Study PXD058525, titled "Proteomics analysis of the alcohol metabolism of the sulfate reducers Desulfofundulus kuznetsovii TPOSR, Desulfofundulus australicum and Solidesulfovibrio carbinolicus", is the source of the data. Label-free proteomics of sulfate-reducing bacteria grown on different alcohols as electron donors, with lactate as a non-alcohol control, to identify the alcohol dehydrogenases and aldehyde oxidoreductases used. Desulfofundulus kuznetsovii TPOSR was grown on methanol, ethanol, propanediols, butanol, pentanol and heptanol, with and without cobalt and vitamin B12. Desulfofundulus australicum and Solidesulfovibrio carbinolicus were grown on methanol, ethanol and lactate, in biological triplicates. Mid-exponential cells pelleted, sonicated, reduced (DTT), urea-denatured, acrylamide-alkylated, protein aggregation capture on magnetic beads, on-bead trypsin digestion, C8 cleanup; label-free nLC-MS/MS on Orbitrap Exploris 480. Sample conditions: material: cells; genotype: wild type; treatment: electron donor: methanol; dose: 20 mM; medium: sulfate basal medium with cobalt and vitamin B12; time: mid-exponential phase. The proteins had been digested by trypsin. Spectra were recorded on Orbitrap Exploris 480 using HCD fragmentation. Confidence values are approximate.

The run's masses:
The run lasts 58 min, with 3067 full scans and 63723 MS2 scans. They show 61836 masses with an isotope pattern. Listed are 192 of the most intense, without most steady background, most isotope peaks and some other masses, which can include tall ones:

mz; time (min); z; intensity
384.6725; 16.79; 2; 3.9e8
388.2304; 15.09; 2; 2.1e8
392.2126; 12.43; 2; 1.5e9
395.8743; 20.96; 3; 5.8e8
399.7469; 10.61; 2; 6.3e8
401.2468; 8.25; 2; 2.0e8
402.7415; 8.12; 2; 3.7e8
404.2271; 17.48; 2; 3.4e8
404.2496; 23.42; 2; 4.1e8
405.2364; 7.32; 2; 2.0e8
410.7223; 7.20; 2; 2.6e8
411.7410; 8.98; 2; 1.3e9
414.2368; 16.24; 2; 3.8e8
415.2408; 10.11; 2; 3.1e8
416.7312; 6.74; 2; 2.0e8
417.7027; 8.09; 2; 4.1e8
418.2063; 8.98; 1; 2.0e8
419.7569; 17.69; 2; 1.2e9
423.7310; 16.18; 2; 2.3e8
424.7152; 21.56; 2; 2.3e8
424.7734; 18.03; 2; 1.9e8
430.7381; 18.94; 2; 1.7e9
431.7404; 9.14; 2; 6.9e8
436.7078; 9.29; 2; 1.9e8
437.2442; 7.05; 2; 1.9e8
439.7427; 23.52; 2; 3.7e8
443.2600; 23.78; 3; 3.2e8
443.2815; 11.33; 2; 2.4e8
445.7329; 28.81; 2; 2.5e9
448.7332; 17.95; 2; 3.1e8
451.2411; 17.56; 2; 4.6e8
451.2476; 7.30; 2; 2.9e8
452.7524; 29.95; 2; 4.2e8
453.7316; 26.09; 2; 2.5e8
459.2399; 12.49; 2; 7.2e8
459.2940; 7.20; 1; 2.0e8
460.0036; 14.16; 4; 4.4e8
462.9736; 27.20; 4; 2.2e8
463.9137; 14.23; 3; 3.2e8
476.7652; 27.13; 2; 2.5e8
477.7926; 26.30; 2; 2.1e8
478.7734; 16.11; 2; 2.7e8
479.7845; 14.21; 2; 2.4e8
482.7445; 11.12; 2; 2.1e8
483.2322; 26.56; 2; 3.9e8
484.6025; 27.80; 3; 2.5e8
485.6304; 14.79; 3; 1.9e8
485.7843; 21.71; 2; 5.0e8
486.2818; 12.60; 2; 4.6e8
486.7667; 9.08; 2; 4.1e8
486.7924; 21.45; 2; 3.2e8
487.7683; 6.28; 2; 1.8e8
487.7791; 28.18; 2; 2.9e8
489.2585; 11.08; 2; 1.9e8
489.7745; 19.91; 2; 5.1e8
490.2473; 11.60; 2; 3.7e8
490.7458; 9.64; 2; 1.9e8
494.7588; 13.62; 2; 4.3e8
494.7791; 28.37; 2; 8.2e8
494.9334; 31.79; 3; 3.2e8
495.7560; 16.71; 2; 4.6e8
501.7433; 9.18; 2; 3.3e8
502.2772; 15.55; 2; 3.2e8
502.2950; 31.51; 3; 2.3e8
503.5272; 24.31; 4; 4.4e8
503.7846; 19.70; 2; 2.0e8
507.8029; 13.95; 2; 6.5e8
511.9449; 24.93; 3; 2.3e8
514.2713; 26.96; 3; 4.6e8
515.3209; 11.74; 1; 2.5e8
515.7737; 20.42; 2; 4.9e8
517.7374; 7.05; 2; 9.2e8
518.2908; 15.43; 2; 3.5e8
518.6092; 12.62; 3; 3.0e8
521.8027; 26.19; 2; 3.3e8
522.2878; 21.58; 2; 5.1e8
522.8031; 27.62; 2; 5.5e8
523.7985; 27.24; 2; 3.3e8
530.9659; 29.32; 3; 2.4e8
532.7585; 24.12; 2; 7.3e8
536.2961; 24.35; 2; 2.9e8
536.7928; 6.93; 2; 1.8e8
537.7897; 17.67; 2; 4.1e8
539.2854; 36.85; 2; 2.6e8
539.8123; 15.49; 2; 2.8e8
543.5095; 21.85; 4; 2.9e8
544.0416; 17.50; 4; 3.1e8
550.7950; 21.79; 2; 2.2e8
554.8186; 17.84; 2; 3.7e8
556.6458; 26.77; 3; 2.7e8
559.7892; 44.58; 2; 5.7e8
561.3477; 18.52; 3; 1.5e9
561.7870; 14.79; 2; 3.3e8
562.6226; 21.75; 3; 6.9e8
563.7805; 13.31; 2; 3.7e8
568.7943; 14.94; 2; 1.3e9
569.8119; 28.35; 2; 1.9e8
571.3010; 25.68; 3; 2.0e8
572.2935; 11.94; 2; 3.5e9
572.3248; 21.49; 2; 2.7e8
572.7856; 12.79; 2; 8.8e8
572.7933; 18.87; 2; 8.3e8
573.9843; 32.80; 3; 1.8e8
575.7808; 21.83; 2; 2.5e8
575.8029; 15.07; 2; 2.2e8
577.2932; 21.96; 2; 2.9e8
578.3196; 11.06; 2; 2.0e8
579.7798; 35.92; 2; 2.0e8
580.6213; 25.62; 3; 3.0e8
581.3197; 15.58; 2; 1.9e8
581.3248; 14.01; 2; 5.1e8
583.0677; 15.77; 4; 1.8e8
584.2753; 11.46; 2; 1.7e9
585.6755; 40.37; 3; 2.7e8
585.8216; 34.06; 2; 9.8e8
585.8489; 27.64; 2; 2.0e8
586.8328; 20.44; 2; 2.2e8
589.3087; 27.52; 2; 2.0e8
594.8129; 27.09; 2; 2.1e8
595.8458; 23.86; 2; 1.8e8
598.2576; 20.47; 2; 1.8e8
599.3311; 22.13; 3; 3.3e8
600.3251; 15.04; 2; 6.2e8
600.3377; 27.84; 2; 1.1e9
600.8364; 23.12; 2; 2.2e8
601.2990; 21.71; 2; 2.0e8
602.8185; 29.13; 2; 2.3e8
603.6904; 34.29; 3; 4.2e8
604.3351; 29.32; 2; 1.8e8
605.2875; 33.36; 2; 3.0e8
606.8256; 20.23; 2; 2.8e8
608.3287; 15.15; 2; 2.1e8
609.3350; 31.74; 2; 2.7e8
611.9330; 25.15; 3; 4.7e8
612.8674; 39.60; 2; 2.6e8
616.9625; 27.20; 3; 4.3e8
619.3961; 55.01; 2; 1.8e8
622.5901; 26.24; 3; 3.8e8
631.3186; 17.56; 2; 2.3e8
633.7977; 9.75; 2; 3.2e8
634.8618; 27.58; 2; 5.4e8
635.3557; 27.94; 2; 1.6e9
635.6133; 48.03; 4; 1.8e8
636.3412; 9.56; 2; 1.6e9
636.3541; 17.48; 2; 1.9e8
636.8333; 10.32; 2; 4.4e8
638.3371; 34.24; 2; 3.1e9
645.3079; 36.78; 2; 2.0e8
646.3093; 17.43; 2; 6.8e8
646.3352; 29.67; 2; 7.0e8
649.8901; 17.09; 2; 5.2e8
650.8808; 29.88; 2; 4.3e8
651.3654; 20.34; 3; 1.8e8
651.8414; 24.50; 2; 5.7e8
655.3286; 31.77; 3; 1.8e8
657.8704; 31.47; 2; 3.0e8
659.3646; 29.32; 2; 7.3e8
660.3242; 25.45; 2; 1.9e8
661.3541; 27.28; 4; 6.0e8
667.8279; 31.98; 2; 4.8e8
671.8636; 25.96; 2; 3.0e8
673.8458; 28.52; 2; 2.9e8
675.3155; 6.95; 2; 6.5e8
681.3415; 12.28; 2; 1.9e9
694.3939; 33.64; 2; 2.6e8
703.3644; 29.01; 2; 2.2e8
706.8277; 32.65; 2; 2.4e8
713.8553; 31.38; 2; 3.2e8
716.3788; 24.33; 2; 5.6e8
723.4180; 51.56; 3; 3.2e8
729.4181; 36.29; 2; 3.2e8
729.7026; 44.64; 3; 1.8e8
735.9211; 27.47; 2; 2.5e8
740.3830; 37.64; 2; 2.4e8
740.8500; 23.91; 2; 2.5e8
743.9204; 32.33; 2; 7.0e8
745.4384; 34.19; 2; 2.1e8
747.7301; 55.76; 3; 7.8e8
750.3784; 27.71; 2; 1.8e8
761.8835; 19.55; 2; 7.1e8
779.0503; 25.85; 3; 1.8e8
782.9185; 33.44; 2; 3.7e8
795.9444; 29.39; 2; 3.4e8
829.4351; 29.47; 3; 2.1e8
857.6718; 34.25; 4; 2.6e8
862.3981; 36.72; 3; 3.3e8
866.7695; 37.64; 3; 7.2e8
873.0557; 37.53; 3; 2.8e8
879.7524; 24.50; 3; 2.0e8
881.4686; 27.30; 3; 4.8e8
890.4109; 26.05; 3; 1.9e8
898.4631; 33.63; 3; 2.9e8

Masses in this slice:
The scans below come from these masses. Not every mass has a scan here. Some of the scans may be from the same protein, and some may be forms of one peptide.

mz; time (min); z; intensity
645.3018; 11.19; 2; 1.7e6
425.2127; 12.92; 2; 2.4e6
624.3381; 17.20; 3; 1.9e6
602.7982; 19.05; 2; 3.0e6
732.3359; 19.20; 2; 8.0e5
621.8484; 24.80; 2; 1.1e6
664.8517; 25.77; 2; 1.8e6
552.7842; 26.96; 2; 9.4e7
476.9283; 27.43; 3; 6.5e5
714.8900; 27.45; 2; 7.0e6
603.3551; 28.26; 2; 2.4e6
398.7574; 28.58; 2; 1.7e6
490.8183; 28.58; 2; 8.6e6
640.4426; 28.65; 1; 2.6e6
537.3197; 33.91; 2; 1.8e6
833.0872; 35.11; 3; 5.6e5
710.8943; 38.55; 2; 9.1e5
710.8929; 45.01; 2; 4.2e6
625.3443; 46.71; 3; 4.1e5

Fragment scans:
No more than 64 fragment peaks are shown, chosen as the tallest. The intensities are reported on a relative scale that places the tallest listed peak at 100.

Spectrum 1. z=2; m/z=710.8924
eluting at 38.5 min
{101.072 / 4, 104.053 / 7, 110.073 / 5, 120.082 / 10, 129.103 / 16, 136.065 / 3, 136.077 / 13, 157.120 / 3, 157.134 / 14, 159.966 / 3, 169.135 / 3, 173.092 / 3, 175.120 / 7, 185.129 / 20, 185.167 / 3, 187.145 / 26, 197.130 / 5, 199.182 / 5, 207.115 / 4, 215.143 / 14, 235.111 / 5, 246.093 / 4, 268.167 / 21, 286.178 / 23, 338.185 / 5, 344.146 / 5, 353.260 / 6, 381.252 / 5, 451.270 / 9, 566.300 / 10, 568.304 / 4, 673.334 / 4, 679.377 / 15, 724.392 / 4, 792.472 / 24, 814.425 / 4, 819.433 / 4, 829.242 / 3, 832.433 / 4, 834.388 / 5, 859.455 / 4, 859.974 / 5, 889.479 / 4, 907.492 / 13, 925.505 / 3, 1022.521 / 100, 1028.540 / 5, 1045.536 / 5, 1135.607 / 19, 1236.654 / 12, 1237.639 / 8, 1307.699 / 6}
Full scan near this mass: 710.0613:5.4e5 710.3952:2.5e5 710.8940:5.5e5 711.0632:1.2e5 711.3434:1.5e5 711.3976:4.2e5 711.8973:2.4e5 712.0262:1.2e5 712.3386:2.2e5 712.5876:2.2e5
Annotated peaks: y1 +R 175.120; y2 +Y 338.185; y3 +I 451.270; y4 +D 566.300; y5 +I 679.377; y6 +I 792.472; y7 +D 907.492; y8 +D 1022.521; y9 +L 1135.607; y9++ 568.304; y10 +T 1236.654; y11 +A 1307.699; b2 +LA 185.129; b3 +T 286.178; y7-H2O 889.479; b3-H2O 268.167; b4-H2O 381.252; b7-H2O 724.392; a2 157.134; internal AT 173.092; internal TL-CO 187.145; internal TL-H2O 197.130; internal TL 215.143; internal LDD 344.146; Y immonium 136.077
Peptide call: LATLDDIIDIYR (99%)
From: Alcohol dehydrogenase (SAMN02745218_01084, A0A1M4XG87, Desulfofundulus australicus)

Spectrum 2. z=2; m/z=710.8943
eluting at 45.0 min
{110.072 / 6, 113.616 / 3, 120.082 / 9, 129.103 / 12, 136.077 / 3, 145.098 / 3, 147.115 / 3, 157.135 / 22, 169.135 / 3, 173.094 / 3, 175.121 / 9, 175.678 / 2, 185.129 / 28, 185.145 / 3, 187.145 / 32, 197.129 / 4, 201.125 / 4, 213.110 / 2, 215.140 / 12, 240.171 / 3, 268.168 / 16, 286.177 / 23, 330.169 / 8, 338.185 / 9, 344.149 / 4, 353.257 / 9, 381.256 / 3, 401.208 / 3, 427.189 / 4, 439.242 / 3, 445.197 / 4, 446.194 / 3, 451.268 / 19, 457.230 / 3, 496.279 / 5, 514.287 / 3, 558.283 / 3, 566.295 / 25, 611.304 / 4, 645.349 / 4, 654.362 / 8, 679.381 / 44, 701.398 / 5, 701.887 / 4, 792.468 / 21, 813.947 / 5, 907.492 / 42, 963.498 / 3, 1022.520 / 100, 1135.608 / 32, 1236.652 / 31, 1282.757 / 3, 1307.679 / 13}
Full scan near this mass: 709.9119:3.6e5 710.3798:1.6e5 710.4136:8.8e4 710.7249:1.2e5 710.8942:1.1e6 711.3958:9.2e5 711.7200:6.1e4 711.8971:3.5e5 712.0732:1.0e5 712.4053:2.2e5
The same precursor as scan 1, but 6 min later. Shared peaks include that scan's y4, y5, y6, y7, y8, y9, y10 and y11.
Annotated peaks: y1 +R 175.121; y2 +Y 338.185; y3 +I 451.268; y4 +D 566.295; y5 +I 679.381; y6 +I 792.468; y7 +D 907.492; y8 +D 1022.520; y9 +L 1135.608; y10 +T 1236.652; y11 +A 1307.679; b2 +LA 185.129; b3 +T 286.177; b5 +LD 514.287; y11-H2O++ 645.349; b3-H2O 268.168; b5-H2O 496.279; b6-H2O 611.304; a2 157.135; precursor-H2O++ 701.887; internal AT-CO 145.098; internal AT 173.094; internal TL-CO 187.145; internal TL-H2O 197.129; internal TL 215.140; internal TLD 330.169; internal LDD 344.149; internal ATLD 401.208; internal TLDD 445.197; internal LDDI 457.230; Y immonium 136.077
Peptide call: LATLDDIIDIYR (99%)
From: Alcohol dehydrogenase (SAMN02745218_01084, A0A1M4XG87, Desulfofundulus australicus)

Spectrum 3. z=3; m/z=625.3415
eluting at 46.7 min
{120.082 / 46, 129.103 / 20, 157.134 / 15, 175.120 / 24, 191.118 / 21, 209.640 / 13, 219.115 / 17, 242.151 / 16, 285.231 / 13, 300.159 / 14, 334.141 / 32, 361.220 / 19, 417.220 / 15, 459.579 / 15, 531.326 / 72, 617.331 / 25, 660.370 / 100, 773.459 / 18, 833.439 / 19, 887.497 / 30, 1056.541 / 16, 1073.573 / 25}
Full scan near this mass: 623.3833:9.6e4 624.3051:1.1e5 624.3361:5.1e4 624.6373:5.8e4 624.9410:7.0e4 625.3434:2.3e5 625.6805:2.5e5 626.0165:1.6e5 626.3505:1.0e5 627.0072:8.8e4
Annotated peaks: y1 +R 175.120; y3 +SV 361.220; y5 +GL 531.326; y6 +E 660.370; y7 +I 773.459; y8 +N 887.497; y10 +GE 1073.573; b2 +FA 219.115; b3 +D 334.141; b6 +IAV 617.331; y10-NH3 1056.541; a2 191.118; internal AVA 242.151; internal ADI 300.159; F immonium 120.082
Peptide call: FADIAVALGENIEGLSVR (99%)
From: Alcohol dehydrogenase (SAMN02745218_01084, A0A1M4XG87, Desulfofundulus australicus)

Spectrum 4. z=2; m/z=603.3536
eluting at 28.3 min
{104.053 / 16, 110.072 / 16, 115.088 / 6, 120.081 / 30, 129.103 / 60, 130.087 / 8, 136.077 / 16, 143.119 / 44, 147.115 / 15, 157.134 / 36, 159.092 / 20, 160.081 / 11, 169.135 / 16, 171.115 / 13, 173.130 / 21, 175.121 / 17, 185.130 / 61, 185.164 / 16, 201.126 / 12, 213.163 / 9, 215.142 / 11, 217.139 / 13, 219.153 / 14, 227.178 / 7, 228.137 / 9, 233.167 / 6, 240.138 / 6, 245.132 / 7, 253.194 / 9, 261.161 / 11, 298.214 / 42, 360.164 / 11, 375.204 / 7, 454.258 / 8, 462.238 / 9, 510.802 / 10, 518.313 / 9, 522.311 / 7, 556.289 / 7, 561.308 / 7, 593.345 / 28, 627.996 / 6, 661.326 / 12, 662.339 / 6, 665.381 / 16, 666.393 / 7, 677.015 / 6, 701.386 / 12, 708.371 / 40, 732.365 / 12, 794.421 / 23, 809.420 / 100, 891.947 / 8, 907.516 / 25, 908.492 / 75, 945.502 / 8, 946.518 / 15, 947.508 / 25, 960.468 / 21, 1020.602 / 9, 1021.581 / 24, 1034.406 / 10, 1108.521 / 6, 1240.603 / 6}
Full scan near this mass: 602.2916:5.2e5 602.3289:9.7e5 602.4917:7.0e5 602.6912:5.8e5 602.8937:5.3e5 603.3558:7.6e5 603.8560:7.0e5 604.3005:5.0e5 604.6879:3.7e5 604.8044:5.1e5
Annotated peaks: y1 +R 175.121; y4 +YLA 522.311; y5 +A 593.345; y6 +D 708.371; y7 +T 809.420; y8 +V 908.492; y9 +I 1021.581; b2 +AL 185.130; b3 +I 298.214; b7-H2O 666.393; a2 157.134; Y immonium 136.077
Peptide call: ALIVTDAYLAR (99%)
From: Alcohol dehydrogenase (SAMN02745218_01084, A0A1M4XG87, Desulfofundulus australicus)

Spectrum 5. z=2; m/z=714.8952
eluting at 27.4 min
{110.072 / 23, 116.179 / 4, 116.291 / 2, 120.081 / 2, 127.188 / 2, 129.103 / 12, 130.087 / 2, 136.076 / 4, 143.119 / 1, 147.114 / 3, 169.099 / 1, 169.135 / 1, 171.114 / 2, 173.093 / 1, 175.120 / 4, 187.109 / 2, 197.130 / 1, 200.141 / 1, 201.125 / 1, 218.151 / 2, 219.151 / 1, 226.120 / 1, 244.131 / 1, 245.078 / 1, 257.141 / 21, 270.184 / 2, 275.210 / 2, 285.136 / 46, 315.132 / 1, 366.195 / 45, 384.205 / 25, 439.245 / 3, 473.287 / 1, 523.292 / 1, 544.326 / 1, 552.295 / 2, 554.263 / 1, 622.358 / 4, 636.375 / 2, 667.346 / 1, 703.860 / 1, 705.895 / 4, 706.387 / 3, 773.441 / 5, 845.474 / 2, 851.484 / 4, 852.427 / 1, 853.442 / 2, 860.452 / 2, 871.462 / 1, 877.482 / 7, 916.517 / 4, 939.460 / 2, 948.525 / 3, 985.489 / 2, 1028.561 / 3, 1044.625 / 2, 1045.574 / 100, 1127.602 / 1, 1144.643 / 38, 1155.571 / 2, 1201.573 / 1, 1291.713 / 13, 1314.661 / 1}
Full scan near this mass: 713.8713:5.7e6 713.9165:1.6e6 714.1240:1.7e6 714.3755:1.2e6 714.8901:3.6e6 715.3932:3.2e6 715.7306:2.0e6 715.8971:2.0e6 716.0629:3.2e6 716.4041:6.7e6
Annotated peaks: y1 +R 175.120; y4 +YSE 554.263; y5 +L 667.346; y7 +PL 877.482; y7++ 439.245; y8 +A 948.525; y9 +P 1045.574; y9++ 523.292; y10 +V 1144.643; y11 +F 1291.713; b2 +HF 285.136; b3 +V 384.205; b5 +PA 552.295; y7-NH3 860.452; b3-H2O 366.195; a2 257.141; internal PA 169.099; internal VP-CO 169.135; internal VP 197.130; H immonium 110.072; F immonium 120.081; Y immonium 136.076
Peptide call: HFVPAPLLYSER (90%)
From: Uncharacterized protein (C3Y92_15200, A0A4P6HQD7, Solidesulfovibrio carbinolicus)

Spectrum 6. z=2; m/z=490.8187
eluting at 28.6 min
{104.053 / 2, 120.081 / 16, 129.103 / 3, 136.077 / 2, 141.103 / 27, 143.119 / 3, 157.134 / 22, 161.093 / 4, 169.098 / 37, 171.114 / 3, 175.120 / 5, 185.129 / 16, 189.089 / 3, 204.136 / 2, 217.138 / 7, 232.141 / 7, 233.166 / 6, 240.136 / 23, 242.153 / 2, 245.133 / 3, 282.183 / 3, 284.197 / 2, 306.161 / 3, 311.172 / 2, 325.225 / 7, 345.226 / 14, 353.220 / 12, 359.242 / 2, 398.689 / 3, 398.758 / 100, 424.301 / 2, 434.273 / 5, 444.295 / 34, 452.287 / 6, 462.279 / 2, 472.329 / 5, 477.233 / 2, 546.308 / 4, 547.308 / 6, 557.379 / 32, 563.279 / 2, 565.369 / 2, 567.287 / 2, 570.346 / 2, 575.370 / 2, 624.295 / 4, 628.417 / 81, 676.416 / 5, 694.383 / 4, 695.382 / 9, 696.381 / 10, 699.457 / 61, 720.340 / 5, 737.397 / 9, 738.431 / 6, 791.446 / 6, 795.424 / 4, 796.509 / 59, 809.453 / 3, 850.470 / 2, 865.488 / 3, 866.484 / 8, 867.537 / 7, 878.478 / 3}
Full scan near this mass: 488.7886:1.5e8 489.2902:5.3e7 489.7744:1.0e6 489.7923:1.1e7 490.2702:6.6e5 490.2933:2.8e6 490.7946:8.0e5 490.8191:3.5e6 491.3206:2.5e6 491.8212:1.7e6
Annotated peaks: y1 +R 175.120; y2 +G 232.141; y3 +L 345.226; y4 +V 444.295; y5 +L 557.379; y6 +A 628.417; y7 +A 699.457; y8 +P 796.509; y8++ 398.758; y9 +A 867.537; y9++ 434.273; b2 +IA 185.129; b3 +P 282.183; b4 +A 353.220; a2 157.134; a4 325.225; internal AP-CO 141.103; internal LG-CO 143.119; internal AP 169.098; internal LG 171.114; internal APA 240.136; internal ALV 284.197; internal APAA 311.172; internal PAALV 452.287; internal PAALVL 565.369
Peptide call: IAPAALVLGR (99%)
From: Uncharacterized protein (C3Y92_15200, A0A4P6HQD7, Solidesulfovibrio carbinolicus)

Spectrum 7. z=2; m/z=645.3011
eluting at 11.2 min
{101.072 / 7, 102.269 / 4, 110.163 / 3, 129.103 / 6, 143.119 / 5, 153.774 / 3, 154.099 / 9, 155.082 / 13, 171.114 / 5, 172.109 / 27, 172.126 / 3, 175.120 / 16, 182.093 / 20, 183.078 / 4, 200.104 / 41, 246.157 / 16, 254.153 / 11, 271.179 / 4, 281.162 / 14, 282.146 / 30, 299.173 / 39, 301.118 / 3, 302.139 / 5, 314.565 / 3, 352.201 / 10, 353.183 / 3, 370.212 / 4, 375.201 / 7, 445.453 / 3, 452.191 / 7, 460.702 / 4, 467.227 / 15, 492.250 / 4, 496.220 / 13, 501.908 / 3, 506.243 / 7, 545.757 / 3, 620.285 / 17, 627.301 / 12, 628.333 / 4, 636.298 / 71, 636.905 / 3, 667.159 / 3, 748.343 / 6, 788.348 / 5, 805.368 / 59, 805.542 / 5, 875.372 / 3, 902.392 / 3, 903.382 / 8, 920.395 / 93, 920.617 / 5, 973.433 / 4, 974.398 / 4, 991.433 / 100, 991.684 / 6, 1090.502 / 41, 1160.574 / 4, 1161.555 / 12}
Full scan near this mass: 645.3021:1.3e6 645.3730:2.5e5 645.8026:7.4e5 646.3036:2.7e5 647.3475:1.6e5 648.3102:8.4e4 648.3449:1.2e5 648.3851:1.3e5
Annotated peaks: y1 +R 175.120; y2 +A 246.157; y3 +E 375.201; y4 +M 506.243; y5 +N 620.285; y6 +Q 748.343; y7 +G 805.368; y8 +N[Deamidated] 920.395; y8++ 460.702; y9 +A 991.433; y9++ 496.220; y10 +V 1090.502; y10++ 545.757; b2 +QA 200.104; b3 +V 299.173; b4 +A 370.212; y7-NH3 788.348; y8-H2O 902.392; y8-NH3++ 452.191; y9-NH3 974.398; b2-H2O 182.093; b2-NH3 183.078; b3-H2O 281.162; b3-NH3 282.146; b4-H2O 352.201; b4-NH3 353.183; b5-H2O 467.227; a1 101.072; a2 172.109; a3 271.179; precursor-H2O++ 636.298; internal AV-CO 143.119; internal AV 171.114; internal N[Deamidated]GQ 301.118
Peptide call: QAVAN[Deamidated]GQNMEAR (99%)
From: Alcohol dehydrogenase (SAMN02745218_01084, A0A1M4XG87, Desulfofundulus australicus)

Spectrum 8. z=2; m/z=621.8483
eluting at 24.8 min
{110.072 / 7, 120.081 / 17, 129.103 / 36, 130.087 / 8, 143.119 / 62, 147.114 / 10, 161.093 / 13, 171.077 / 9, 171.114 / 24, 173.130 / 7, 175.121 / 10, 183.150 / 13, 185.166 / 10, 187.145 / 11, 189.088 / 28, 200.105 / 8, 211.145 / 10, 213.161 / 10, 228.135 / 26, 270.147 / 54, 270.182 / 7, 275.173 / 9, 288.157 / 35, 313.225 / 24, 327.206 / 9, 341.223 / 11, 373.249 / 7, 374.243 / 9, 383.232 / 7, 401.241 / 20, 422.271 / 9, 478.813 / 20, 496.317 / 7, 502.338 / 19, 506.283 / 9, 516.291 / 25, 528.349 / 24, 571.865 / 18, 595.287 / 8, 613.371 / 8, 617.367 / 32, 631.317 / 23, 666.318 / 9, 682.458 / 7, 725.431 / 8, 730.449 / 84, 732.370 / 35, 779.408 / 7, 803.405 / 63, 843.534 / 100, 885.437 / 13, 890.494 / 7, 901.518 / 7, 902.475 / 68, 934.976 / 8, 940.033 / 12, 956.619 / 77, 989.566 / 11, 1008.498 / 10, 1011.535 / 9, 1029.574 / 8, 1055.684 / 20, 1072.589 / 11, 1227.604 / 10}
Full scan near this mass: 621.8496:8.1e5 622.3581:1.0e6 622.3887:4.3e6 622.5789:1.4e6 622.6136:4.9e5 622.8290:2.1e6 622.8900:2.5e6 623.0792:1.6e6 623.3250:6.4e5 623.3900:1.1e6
Annotated peaks: y1 +R 175.121; y5 516.291; y6 +N[Deamidated] 631.317; y7 +T 732.370; y8 +A 803.405; y9 +V 902.475; y11 +GI 1072.589; b2 +GI 171.114; b3 +G 228.135; b4 +I 341.223; a2 143.119; a4 313.225; internal GIV 270.182
Peptide call: GIGIVATN[Deamidated]GGNIR (99%)
From: Alcohol dehydrogenase (SAMN02745218_01084, A0A1M4XG87, Desulfofundulus australicus)

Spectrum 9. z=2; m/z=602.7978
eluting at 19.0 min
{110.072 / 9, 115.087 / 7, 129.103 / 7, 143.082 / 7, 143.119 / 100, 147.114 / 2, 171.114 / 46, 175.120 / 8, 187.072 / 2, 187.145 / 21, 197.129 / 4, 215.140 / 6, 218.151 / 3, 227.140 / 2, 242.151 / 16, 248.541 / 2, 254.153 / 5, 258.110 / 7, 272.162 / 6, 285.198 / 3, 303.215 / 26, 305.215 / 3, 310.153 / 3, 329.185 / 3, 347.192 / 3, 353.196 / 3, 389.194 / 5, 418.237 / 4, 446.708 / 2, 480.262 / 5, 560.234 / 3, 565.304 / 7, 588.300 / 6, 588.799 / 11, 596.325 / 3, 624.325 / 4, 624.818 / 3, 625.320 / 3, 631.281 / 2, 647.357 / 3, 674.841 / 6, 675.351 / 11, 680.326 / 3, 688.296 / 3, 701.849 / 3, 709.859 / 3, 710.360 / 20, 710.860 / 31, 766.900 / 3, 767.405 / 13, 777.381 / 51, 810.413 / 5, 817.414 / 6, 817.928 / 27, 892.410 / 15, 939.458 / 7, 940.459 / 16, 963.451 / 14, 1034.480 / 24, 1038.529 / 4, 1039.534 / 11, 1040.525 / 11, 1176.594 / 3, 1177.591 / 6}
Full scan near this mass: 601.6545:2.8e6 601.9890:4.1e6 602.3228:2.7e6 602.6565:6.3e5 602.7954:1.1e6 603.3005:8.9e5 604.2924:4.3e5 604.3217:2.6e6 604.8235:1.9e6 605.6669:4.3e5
Annotated peaks: y1 +K 147.114; y2 +A 218.151; y3 +E 347.192; y4 +A 418.237; y5 +F 565.304; y6 +D 680.326; y7 +P 777.381; y7++ 389.194; y8 +D 892.410; y8++ 446.708; y9 +A 963.451; y10 +A 1034.480; b2 +AV 171.114; b3 +A 242.151; y1-H2O 129.103; y3-H2O 329.185; a2 143.119; internal AA-CO 115.087; internal AA 143.082; internal AD 187.072; internal AAD 258.110; internal PDFAE 560.234
Peptide call: AVAADPDFAEAK (99%)
From: Uncharacterized protein (C3Y92_15200, A0A4P6HQD7, Solidesulfovibrio carbinolicus)
Likely interfering peptide: GITIATAHVEYQTDKR (3+), giving y1 175.120; b3 272.162; y2 303.215; y6 810.413; y7 939.458; y8 1038.529

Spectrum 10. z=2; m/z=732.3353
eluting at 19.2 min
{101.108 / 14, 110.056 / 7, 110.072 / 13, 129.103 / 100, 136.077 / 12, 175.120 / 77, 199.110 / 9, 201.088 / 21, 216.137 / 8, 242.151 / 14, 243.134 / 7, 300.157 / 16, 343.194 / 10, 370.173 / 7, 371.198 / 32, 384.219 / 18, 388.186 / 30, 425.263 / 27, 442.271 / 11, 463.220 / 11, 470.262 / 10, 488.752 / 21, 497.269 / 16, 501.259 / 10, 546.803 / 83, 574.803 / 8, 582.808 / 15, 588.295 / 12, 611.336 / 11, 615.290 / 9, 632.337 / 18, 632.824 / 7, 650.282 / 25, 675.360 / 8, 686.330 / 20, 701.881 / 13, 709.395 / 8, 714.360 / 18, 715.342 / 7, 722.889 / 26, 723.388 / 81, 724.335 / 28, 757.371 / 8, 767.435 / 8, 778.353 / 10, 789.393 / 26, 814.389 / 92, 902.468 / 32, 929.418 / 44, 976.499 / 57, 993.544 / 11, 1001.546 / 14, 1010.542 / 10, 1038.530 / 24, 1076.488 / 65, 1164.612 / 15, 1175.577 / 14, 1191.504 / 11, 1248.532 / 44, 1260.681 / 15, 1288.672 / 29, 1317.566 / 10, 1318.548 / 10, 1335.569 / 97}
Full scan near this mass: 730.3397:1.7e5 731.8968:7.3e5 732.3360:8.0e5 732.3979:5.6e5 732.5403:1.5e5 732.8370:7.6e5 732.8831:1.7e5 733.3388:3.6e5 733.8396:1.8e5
Annotated peaks: y1 +R 175.120; y4 +NYY 615.290; y5 +A 686.330; y6 +A 757.371; y7 +G 814.389; y8 +D 929.418; y9 +F 1076.488; y10 +D 1191.504; y11 +G 1248.532; y12 +S 1335.569; b2 +KS 216.137; b4 +GD 388.186; b6 +FD 650.282; b8 +GA 778.353; y12-H2O 1317.566; y12-NH3 1318.548; b2-NH3 199.110; b4-H2O 370.173; a1 101.108; Y immonium 136.077
Peptide call: KSGDFDGAANYYR (99%)
From: Uncharacterized protein (C3Y92_15200, A0A4P6HQD7, Solidesulfovibrio carbinolicus)
Likely interfering peptide: AEVYVLNKEEGGR (2+), giving b2 201.088; b3 300.157; b4 463.220; y7 789.393; y9 1001.546; y10 1164.612

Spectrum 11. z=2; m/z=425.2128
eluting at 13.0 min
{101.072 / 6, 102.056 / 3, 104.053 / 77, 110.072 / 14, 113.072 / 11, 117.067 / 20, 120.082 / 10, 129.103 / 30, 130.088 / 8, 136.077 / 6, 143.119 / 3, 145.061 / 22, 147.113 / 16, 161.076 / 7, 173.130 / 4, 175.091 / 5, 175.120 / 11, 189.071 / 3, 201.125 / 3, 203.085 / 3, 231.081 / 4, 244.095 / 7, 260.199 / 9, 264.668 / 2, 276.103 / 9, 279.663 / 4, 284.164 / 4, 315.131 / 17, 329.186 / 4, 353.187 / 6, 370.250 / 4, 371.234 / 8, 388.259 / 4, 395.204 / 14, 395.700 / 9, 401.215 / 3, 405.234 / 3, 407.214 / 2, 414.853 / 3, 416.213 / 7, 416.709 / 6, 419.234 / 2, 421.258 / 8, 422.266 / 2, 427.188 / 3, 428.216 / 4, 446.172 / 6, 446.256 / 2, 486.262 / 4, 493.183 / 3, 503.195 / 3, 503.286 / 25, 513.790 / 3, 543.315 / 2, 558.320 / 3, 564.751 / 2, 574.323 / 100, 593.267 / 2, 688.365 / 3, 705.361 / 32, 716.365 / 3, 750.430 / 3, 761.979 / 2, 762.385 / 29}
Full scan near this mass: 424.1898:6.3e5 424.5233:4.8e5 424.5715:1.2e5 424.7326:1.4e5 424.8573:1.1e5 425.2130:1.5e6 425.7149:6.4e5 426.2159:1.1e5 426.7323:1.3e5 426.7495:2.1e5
Annotated peaks: y1 +K 147.113; y2 +I 260.199; y3 +Q 388.259; y4 +D 503.286; y5 +A 574.323; y6 +M 705.361; y6++ 353.187; y7 +G 762.385; b2 +SG 145.061; b3 +M 276.103; y1-H2O 129.103; y1-NH3 130.088; y3-H2O 370.250; y3-NH3 371.234; y4-NH3 486.262; a2 117.067; internal GM-CO 161.076; internal MA-CO 175.091; internal GM 189.071; internal MA 203.085; internal DQ 244.095; internal ADQ 315.131; internal ADQI 428.216; internal MADQ 446.172; Q immonium 101.072; M immonium 104.053
Peptide call: SGMADQIK (99%)
From: Alcohol dehydrogenase (SAMN02745218_01084, A0A1M4XG87, Desulfofundulus australicus)

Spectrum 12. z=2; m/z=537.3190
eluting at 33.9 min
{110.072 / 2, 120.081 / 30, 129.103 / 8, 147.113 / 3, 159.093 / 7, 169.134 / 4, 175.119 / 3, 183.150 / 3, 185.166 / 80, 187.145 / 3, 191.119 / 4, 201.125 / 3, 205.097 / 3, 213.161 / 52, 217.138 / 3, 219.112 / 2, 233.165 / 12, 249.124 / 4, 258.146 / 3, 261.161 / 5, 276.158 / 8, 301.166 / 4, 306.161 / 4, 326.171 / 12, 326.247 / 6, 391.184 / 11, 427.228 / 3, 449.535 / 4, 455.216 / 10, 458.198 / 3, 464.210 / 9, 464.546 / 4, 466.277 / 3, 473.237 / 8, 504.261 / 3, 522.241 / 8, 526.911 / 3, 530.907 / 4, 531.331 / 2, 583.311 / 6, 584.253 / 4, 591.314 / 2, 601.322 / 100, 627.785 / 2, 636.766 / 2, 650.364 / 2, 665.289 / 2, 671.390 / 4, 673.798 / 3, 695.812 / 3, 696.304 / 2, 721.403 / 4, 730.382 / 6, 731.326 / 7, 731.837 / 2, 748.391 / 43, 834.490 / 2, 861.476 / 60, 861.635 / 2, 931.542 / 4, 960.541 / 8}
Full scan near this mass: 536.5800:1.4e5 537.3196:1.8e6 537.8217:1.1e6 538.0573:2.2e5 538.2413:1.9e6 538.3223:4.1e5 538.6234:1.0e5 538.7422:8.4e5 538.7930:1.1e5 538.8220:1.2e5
Annotated peaks: y1 +K 147.113; y2 +E 276.158; y3 +D 391.184; y4 +L 504.261; y5 +P 601.322; y5++ 301.166; y6 +F 748.391; y7 +I 861.476; y8 +V 960.541; b2 +IV 213.161; b3 +I 326.247; y1-H2O 129.103; y2-H2O 258.146; y5-H2O 583.311; y6-H2O 730.382; a2 185.166; internal IF-CO 233.165; internal IF 261.161; internal PLD 326.171; internal PLDE 455.216; F immonium 120.081
Peptide call: IVIFPLDEK (99%)
From: Uncharacterized protein (C3Y92_15200, A0A4P6HQD7, Solidesulfovibrio carbinolicus)

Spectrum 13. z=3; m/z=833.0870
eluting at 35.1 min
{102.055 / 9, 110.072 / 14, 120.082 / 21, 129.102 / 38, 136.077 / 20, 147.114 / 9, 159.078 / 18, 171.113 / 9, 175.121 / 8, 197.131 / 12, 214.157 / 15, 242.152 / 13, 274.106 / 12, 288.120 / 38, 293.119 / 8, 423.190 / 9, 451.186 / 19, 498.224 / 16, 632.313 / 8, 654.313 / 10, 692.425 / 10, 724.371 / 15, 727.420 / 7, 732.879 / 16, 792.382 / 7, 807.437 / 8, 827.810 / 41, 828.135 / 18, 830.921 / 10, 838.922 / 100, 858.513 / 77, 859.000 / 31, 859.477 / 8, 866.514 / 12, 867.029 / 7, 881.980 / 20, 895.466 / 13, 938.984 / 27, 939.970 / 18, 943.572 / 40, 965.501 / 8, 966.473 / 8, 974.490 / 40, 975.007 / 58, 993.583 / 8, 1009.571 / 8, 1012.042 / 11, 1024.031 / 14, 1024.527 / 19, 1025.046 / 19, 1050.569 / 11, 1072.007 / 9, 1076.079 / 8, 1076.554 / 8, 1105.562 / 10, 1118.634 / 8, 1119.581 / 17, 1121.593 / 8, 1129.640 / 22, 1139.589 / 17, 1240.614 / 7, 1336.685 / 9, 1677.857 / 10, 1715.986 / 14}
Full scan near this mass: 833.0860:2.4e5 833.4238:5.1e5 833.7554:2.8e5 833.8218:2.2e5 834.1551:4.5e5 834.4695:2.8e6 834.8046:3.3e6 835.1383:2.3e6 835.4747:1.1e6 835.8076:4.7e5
Annotated peaks: y1 +R 175.121; y6 692.425; y7 +D 807.437; y9 +DK 1050.569; y10 +A 1121.593; y13 +GSA 1336.685; y14++ +Q 732.879; y16++ +PD 838.922; y17++ +L 895.466; y18++ +S 938.984; y19++ +A 974.490; y20++ +V 1024.031; y21++ +Y 1105.562; b2 +TG 159.078; b3 +E 288.120; b4 +Y 451.186; y14-NH3++ 724.371; y19-H2O++ 965.501; a4 423.190; E immonium 102.055; F immonium 120.082; Y immonium 136.077; y20++ isotope 1024.527
Peptide call: TGEYVASLPDQGSAADKDLGSLFR (99%)
From: DUF4390 domain-containing protein (C3Y92_11205, A0A4P6HL98, Solidesulfovibrio carbinolicus)

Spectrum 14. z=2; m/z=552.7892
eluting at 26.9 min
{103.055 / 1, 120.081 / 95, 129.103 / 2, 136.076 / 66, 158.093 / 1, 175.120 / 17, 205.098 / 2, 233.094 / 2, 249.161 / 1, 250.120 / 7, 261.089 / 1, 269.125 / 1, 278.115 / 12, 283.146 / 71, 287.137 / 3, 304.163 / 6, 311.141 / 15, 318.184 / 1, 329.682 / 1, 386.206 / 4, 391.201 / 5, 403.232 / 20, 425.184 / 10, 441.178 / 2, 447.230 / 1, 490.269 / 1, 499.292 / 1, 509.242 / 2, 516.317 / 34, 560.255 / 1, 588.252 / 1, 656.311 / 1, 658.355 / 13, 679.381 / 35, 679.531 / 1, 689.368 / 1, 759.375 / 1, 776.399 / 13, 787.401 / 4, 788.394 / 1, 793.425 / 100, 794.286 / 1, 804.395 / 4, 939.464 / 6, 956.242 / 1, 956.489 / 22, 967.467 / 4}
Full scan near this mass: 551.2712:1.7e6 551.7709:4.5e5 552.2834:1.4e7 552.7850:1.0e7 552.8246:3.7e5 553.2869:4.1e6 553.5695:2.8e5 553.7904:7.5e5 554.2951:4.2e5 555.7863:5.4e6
Annotated peaks: y1 +R 175.120; y2 +E 304.163; y3 +V 403.232; y4 +I 516.317; y5 +Y 679.381; y6 +N 793.425; y7 +Y 956.489; b2 +FY 311.141; b3 +N 425.184; b4 +Y 588.252; y1-NH3 158.093; y2-NH3 287.137; y3-NH3 386.206; y4-NH3 499.292; y6-NH3 776.399; y7-NH3 939.464; a2 283.146; a4 560.255; internal YN-CO 250.120; internal YN 278.115; internal NYI 391.201; internal YNY 441.178; internal NYIV 490.269; F immonium 120.081; Y immonium 136.076
Peptide call: FYNYIVER at M+1 (90%) / FGIEPTGLDR (5%)
Different peptides fit this precursor.
From: Ferritin (C3Y92_07995, A0A4P6HJX0, Solidesulfovibrio carbinolicus)

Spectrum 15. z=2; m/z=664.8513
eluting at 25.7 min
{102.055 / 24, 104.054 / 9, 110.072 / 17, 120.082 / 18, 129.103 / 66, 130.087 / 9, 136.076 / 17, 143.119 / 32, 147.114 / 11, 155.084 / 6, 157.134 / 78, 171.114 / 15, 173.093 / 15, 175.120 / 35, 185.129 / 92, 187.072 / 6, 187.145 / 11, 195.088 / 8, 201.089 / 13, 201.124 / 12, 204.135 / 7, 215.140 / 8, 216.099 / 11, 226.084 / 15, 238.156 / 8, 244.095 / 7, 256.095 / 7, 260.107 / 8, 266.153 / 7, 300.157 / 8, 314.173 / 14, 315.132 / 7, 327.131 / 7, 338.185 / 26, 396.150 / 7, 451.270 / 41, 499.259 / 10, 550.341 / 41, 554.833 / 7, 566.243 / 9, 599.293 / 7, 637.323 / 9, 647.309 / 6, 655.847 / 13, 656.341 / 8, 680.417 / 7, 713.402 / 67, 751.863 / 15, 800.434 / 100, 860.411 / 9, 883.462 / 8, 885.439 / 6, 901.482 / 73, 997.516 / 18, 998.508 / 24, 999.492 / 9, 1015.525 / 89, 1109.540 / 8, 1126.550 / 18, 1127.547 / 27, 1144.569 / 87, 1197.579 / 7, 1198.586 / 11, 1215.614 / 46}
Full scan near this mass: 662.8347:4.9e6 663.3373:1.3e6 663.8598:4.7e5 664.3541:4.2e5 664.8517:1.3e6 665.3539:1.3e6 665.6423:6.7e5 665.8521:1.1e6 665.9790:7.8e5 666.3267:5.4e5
Annotated peaks: y1 +R 175.120; y2 +Y 338.185; y3 +L 451.270; y4 +V 550.341; y5 +Y 713.402; y6 +S 800.434; y7 +T 901.482; y8 +N 1015.525; y9 +E 1144.569; y10 +A 1215.614; b2 +LA 185.129; b3 +E 314.173; y8-H2O 997.516; y8-NH3 998.508; y8-H2O++ 499.259; y9-H2O 1126.550; y9-NH3 1127.547; y10-NH3 1198.586; b8-H2O 860.411; a2 157.134; precursor-H2O++ 655.847; precursor-NH3++ 656.341; internal AE-CO 173.093; internal AE 201.089; internal NT 216.099; internal EN-H2O 226.084; internal EN 244.095; internal AEN 315.132; E immonium 102.055; Y immonium 136.076
Peptide call: LAENTSYVLYR (99%)
From: Glycosyltransferase RgtA/B/C/D-like domain-containing protein (C3Y92_18955, A0A4P6HR42, Solidesulfovibrio carbinolicus)

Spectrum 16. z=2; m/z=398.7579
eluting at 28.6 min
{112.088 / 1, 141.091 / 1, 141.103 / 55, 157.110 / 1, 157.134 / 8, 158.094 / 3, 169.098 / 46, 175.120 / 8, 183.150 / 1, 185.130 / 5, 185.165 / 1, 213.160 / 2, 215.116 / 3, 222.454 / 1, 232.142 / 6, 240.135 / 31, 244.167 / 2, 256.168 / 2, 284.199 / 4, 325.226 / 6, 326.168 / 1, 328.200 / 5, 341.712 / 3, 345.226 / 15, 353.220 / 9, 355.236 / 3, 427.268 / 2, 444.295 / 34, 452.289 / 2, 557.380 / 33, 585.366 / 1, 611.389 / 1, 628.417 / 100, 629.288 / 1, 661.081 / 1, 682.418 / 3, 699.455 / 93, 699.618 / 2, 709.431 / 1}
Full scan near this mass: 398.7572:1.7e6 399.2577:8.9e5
Against scan 6, this peptide measures about 184.12 Da lighter. The two peak together, so the shorter may have broken off the longer in the ion source. Shared peaks include scan 6's y1, y2, y3, y4, y5, y6 and y7. Moved by the same mass: that scan's b4 to 169.098 (b2 here).
Annotated peaks: y1 +R 175.120; y2 +G 232.142; y3 +L 345.226; y4 +V 444.295; y5 +L 557.380; y6 +A 628.417; y7 +A 699.455; b2 +PA 169.098; b3 +A 240.135; b4 +L 353.220; b5 +V 452.289; y1-H2O 157.110; y1-NH3 158.094; y2-NH3 215.116; y3-NH3 328.200; y4-NH3 427.268; y6-NH3 611.389; a2 141.103; a4 325.226; internal AL-CO 157.134; internal AL 185.130; internal LV-CO 185.165; internal LV 213.160; internal AAL 256.168; internal ALV 284.199; internal AALV 355.236; R-NH3 immonium 112.088
Peptide call: PAALVLGR (99%)
From: Uncharacterized protein (C3Y92_15200, A0A4P6HQD7, Solidesulfovibrio carbinolicus)

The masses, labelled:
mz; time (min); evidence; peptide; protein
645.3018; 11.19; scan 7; QAVAN[Deamidated]GQNMEAR; Alcohol dehydrogenase (A0A1M4XG87)
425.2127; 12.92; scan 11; SGMADQIK; Alcohol dehydrogenase (A0A1M4XG87)
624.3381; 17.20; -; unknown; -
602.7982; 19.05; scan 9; AVAADPDFAEAK; Uncharacterized protein (A0A4P6HQD7)
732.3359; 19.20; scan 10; KSGDFDGAANYYR; Uncharacterized protein (A0A4P6HQD7)
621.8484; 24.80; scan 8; GIGIVATN[Deamidated]GGNIR; Alcohol dehydrogenase (A0A1M4XG87)
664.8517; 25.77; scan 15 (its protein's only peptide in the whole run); LAENTSYVLYR; Glycosyltransferase RgtA/B/C/D-like domain-containing protein (A0A4P6HR42) (rests on one peptide)
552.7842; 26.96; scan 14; FYNYIVER at M+1; Ferritin (A0A4P6HJX0)
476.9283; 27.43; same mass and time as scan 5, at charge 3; HFVPAPLLYSER; Uncharacterized protein (A0A4P6HQD7)
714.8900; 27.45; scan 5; HFVPAPLLYSER; Uncharacterized protein (A0A4P6HQD7)
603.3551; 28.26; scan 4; ALIVTDAYLAR; Alcohol dehydrogenase (A0A1M4XG87)
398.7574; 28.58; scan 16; PAALVLGR; Uncharacterized protein (A0A4P6HQD7)
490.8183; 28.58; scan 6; IAPAALVLGR; Uncharacterized protein (A0A4P6HQD7)
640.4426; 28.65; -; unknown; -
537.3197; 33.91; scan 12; IVIFPLDEK; Uncharacterized protein (A0A4P6HQD7)
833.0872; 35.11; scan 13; TGEYVASLPDQGSAADKDLGSLFR; DUF4390 domain-containing protein (A0A4P6HL98)
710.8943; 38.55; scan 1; LATLDDIIDIYR; Alcohol dehydrogenase (A0A1M4XG87)
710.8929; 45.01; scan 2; LATLDDIIDIYR; Alcohol dehydrogenase (A0A1M4XG87)
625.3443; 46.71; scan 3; FADIAVALGENIEGLSVR; Alcohol dehydrogenase (A0A1M4XG87)

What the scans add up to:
- Scans 1, 2, 3, 4, 7, 8 and 11: 6 peptides of Alcohol dehydrogenase (SAMN02745218_01084, A0A1M4XG87, Desulfofundulus australicus). These scans cover residues 38-56, 110-122, 233-244, 304-321 and 373-384 of its 387 residues.
- Scans 5, 6, 9, 10, 12 and 16: 6 peptides of Uncharacterized protein (C3Y92_15200, A0A4P6HQD7, Solidesulfovibrio carbinolicus). These scans cover residues 43-51, 69-90, 159-171 and 207-218 of its 241 residues.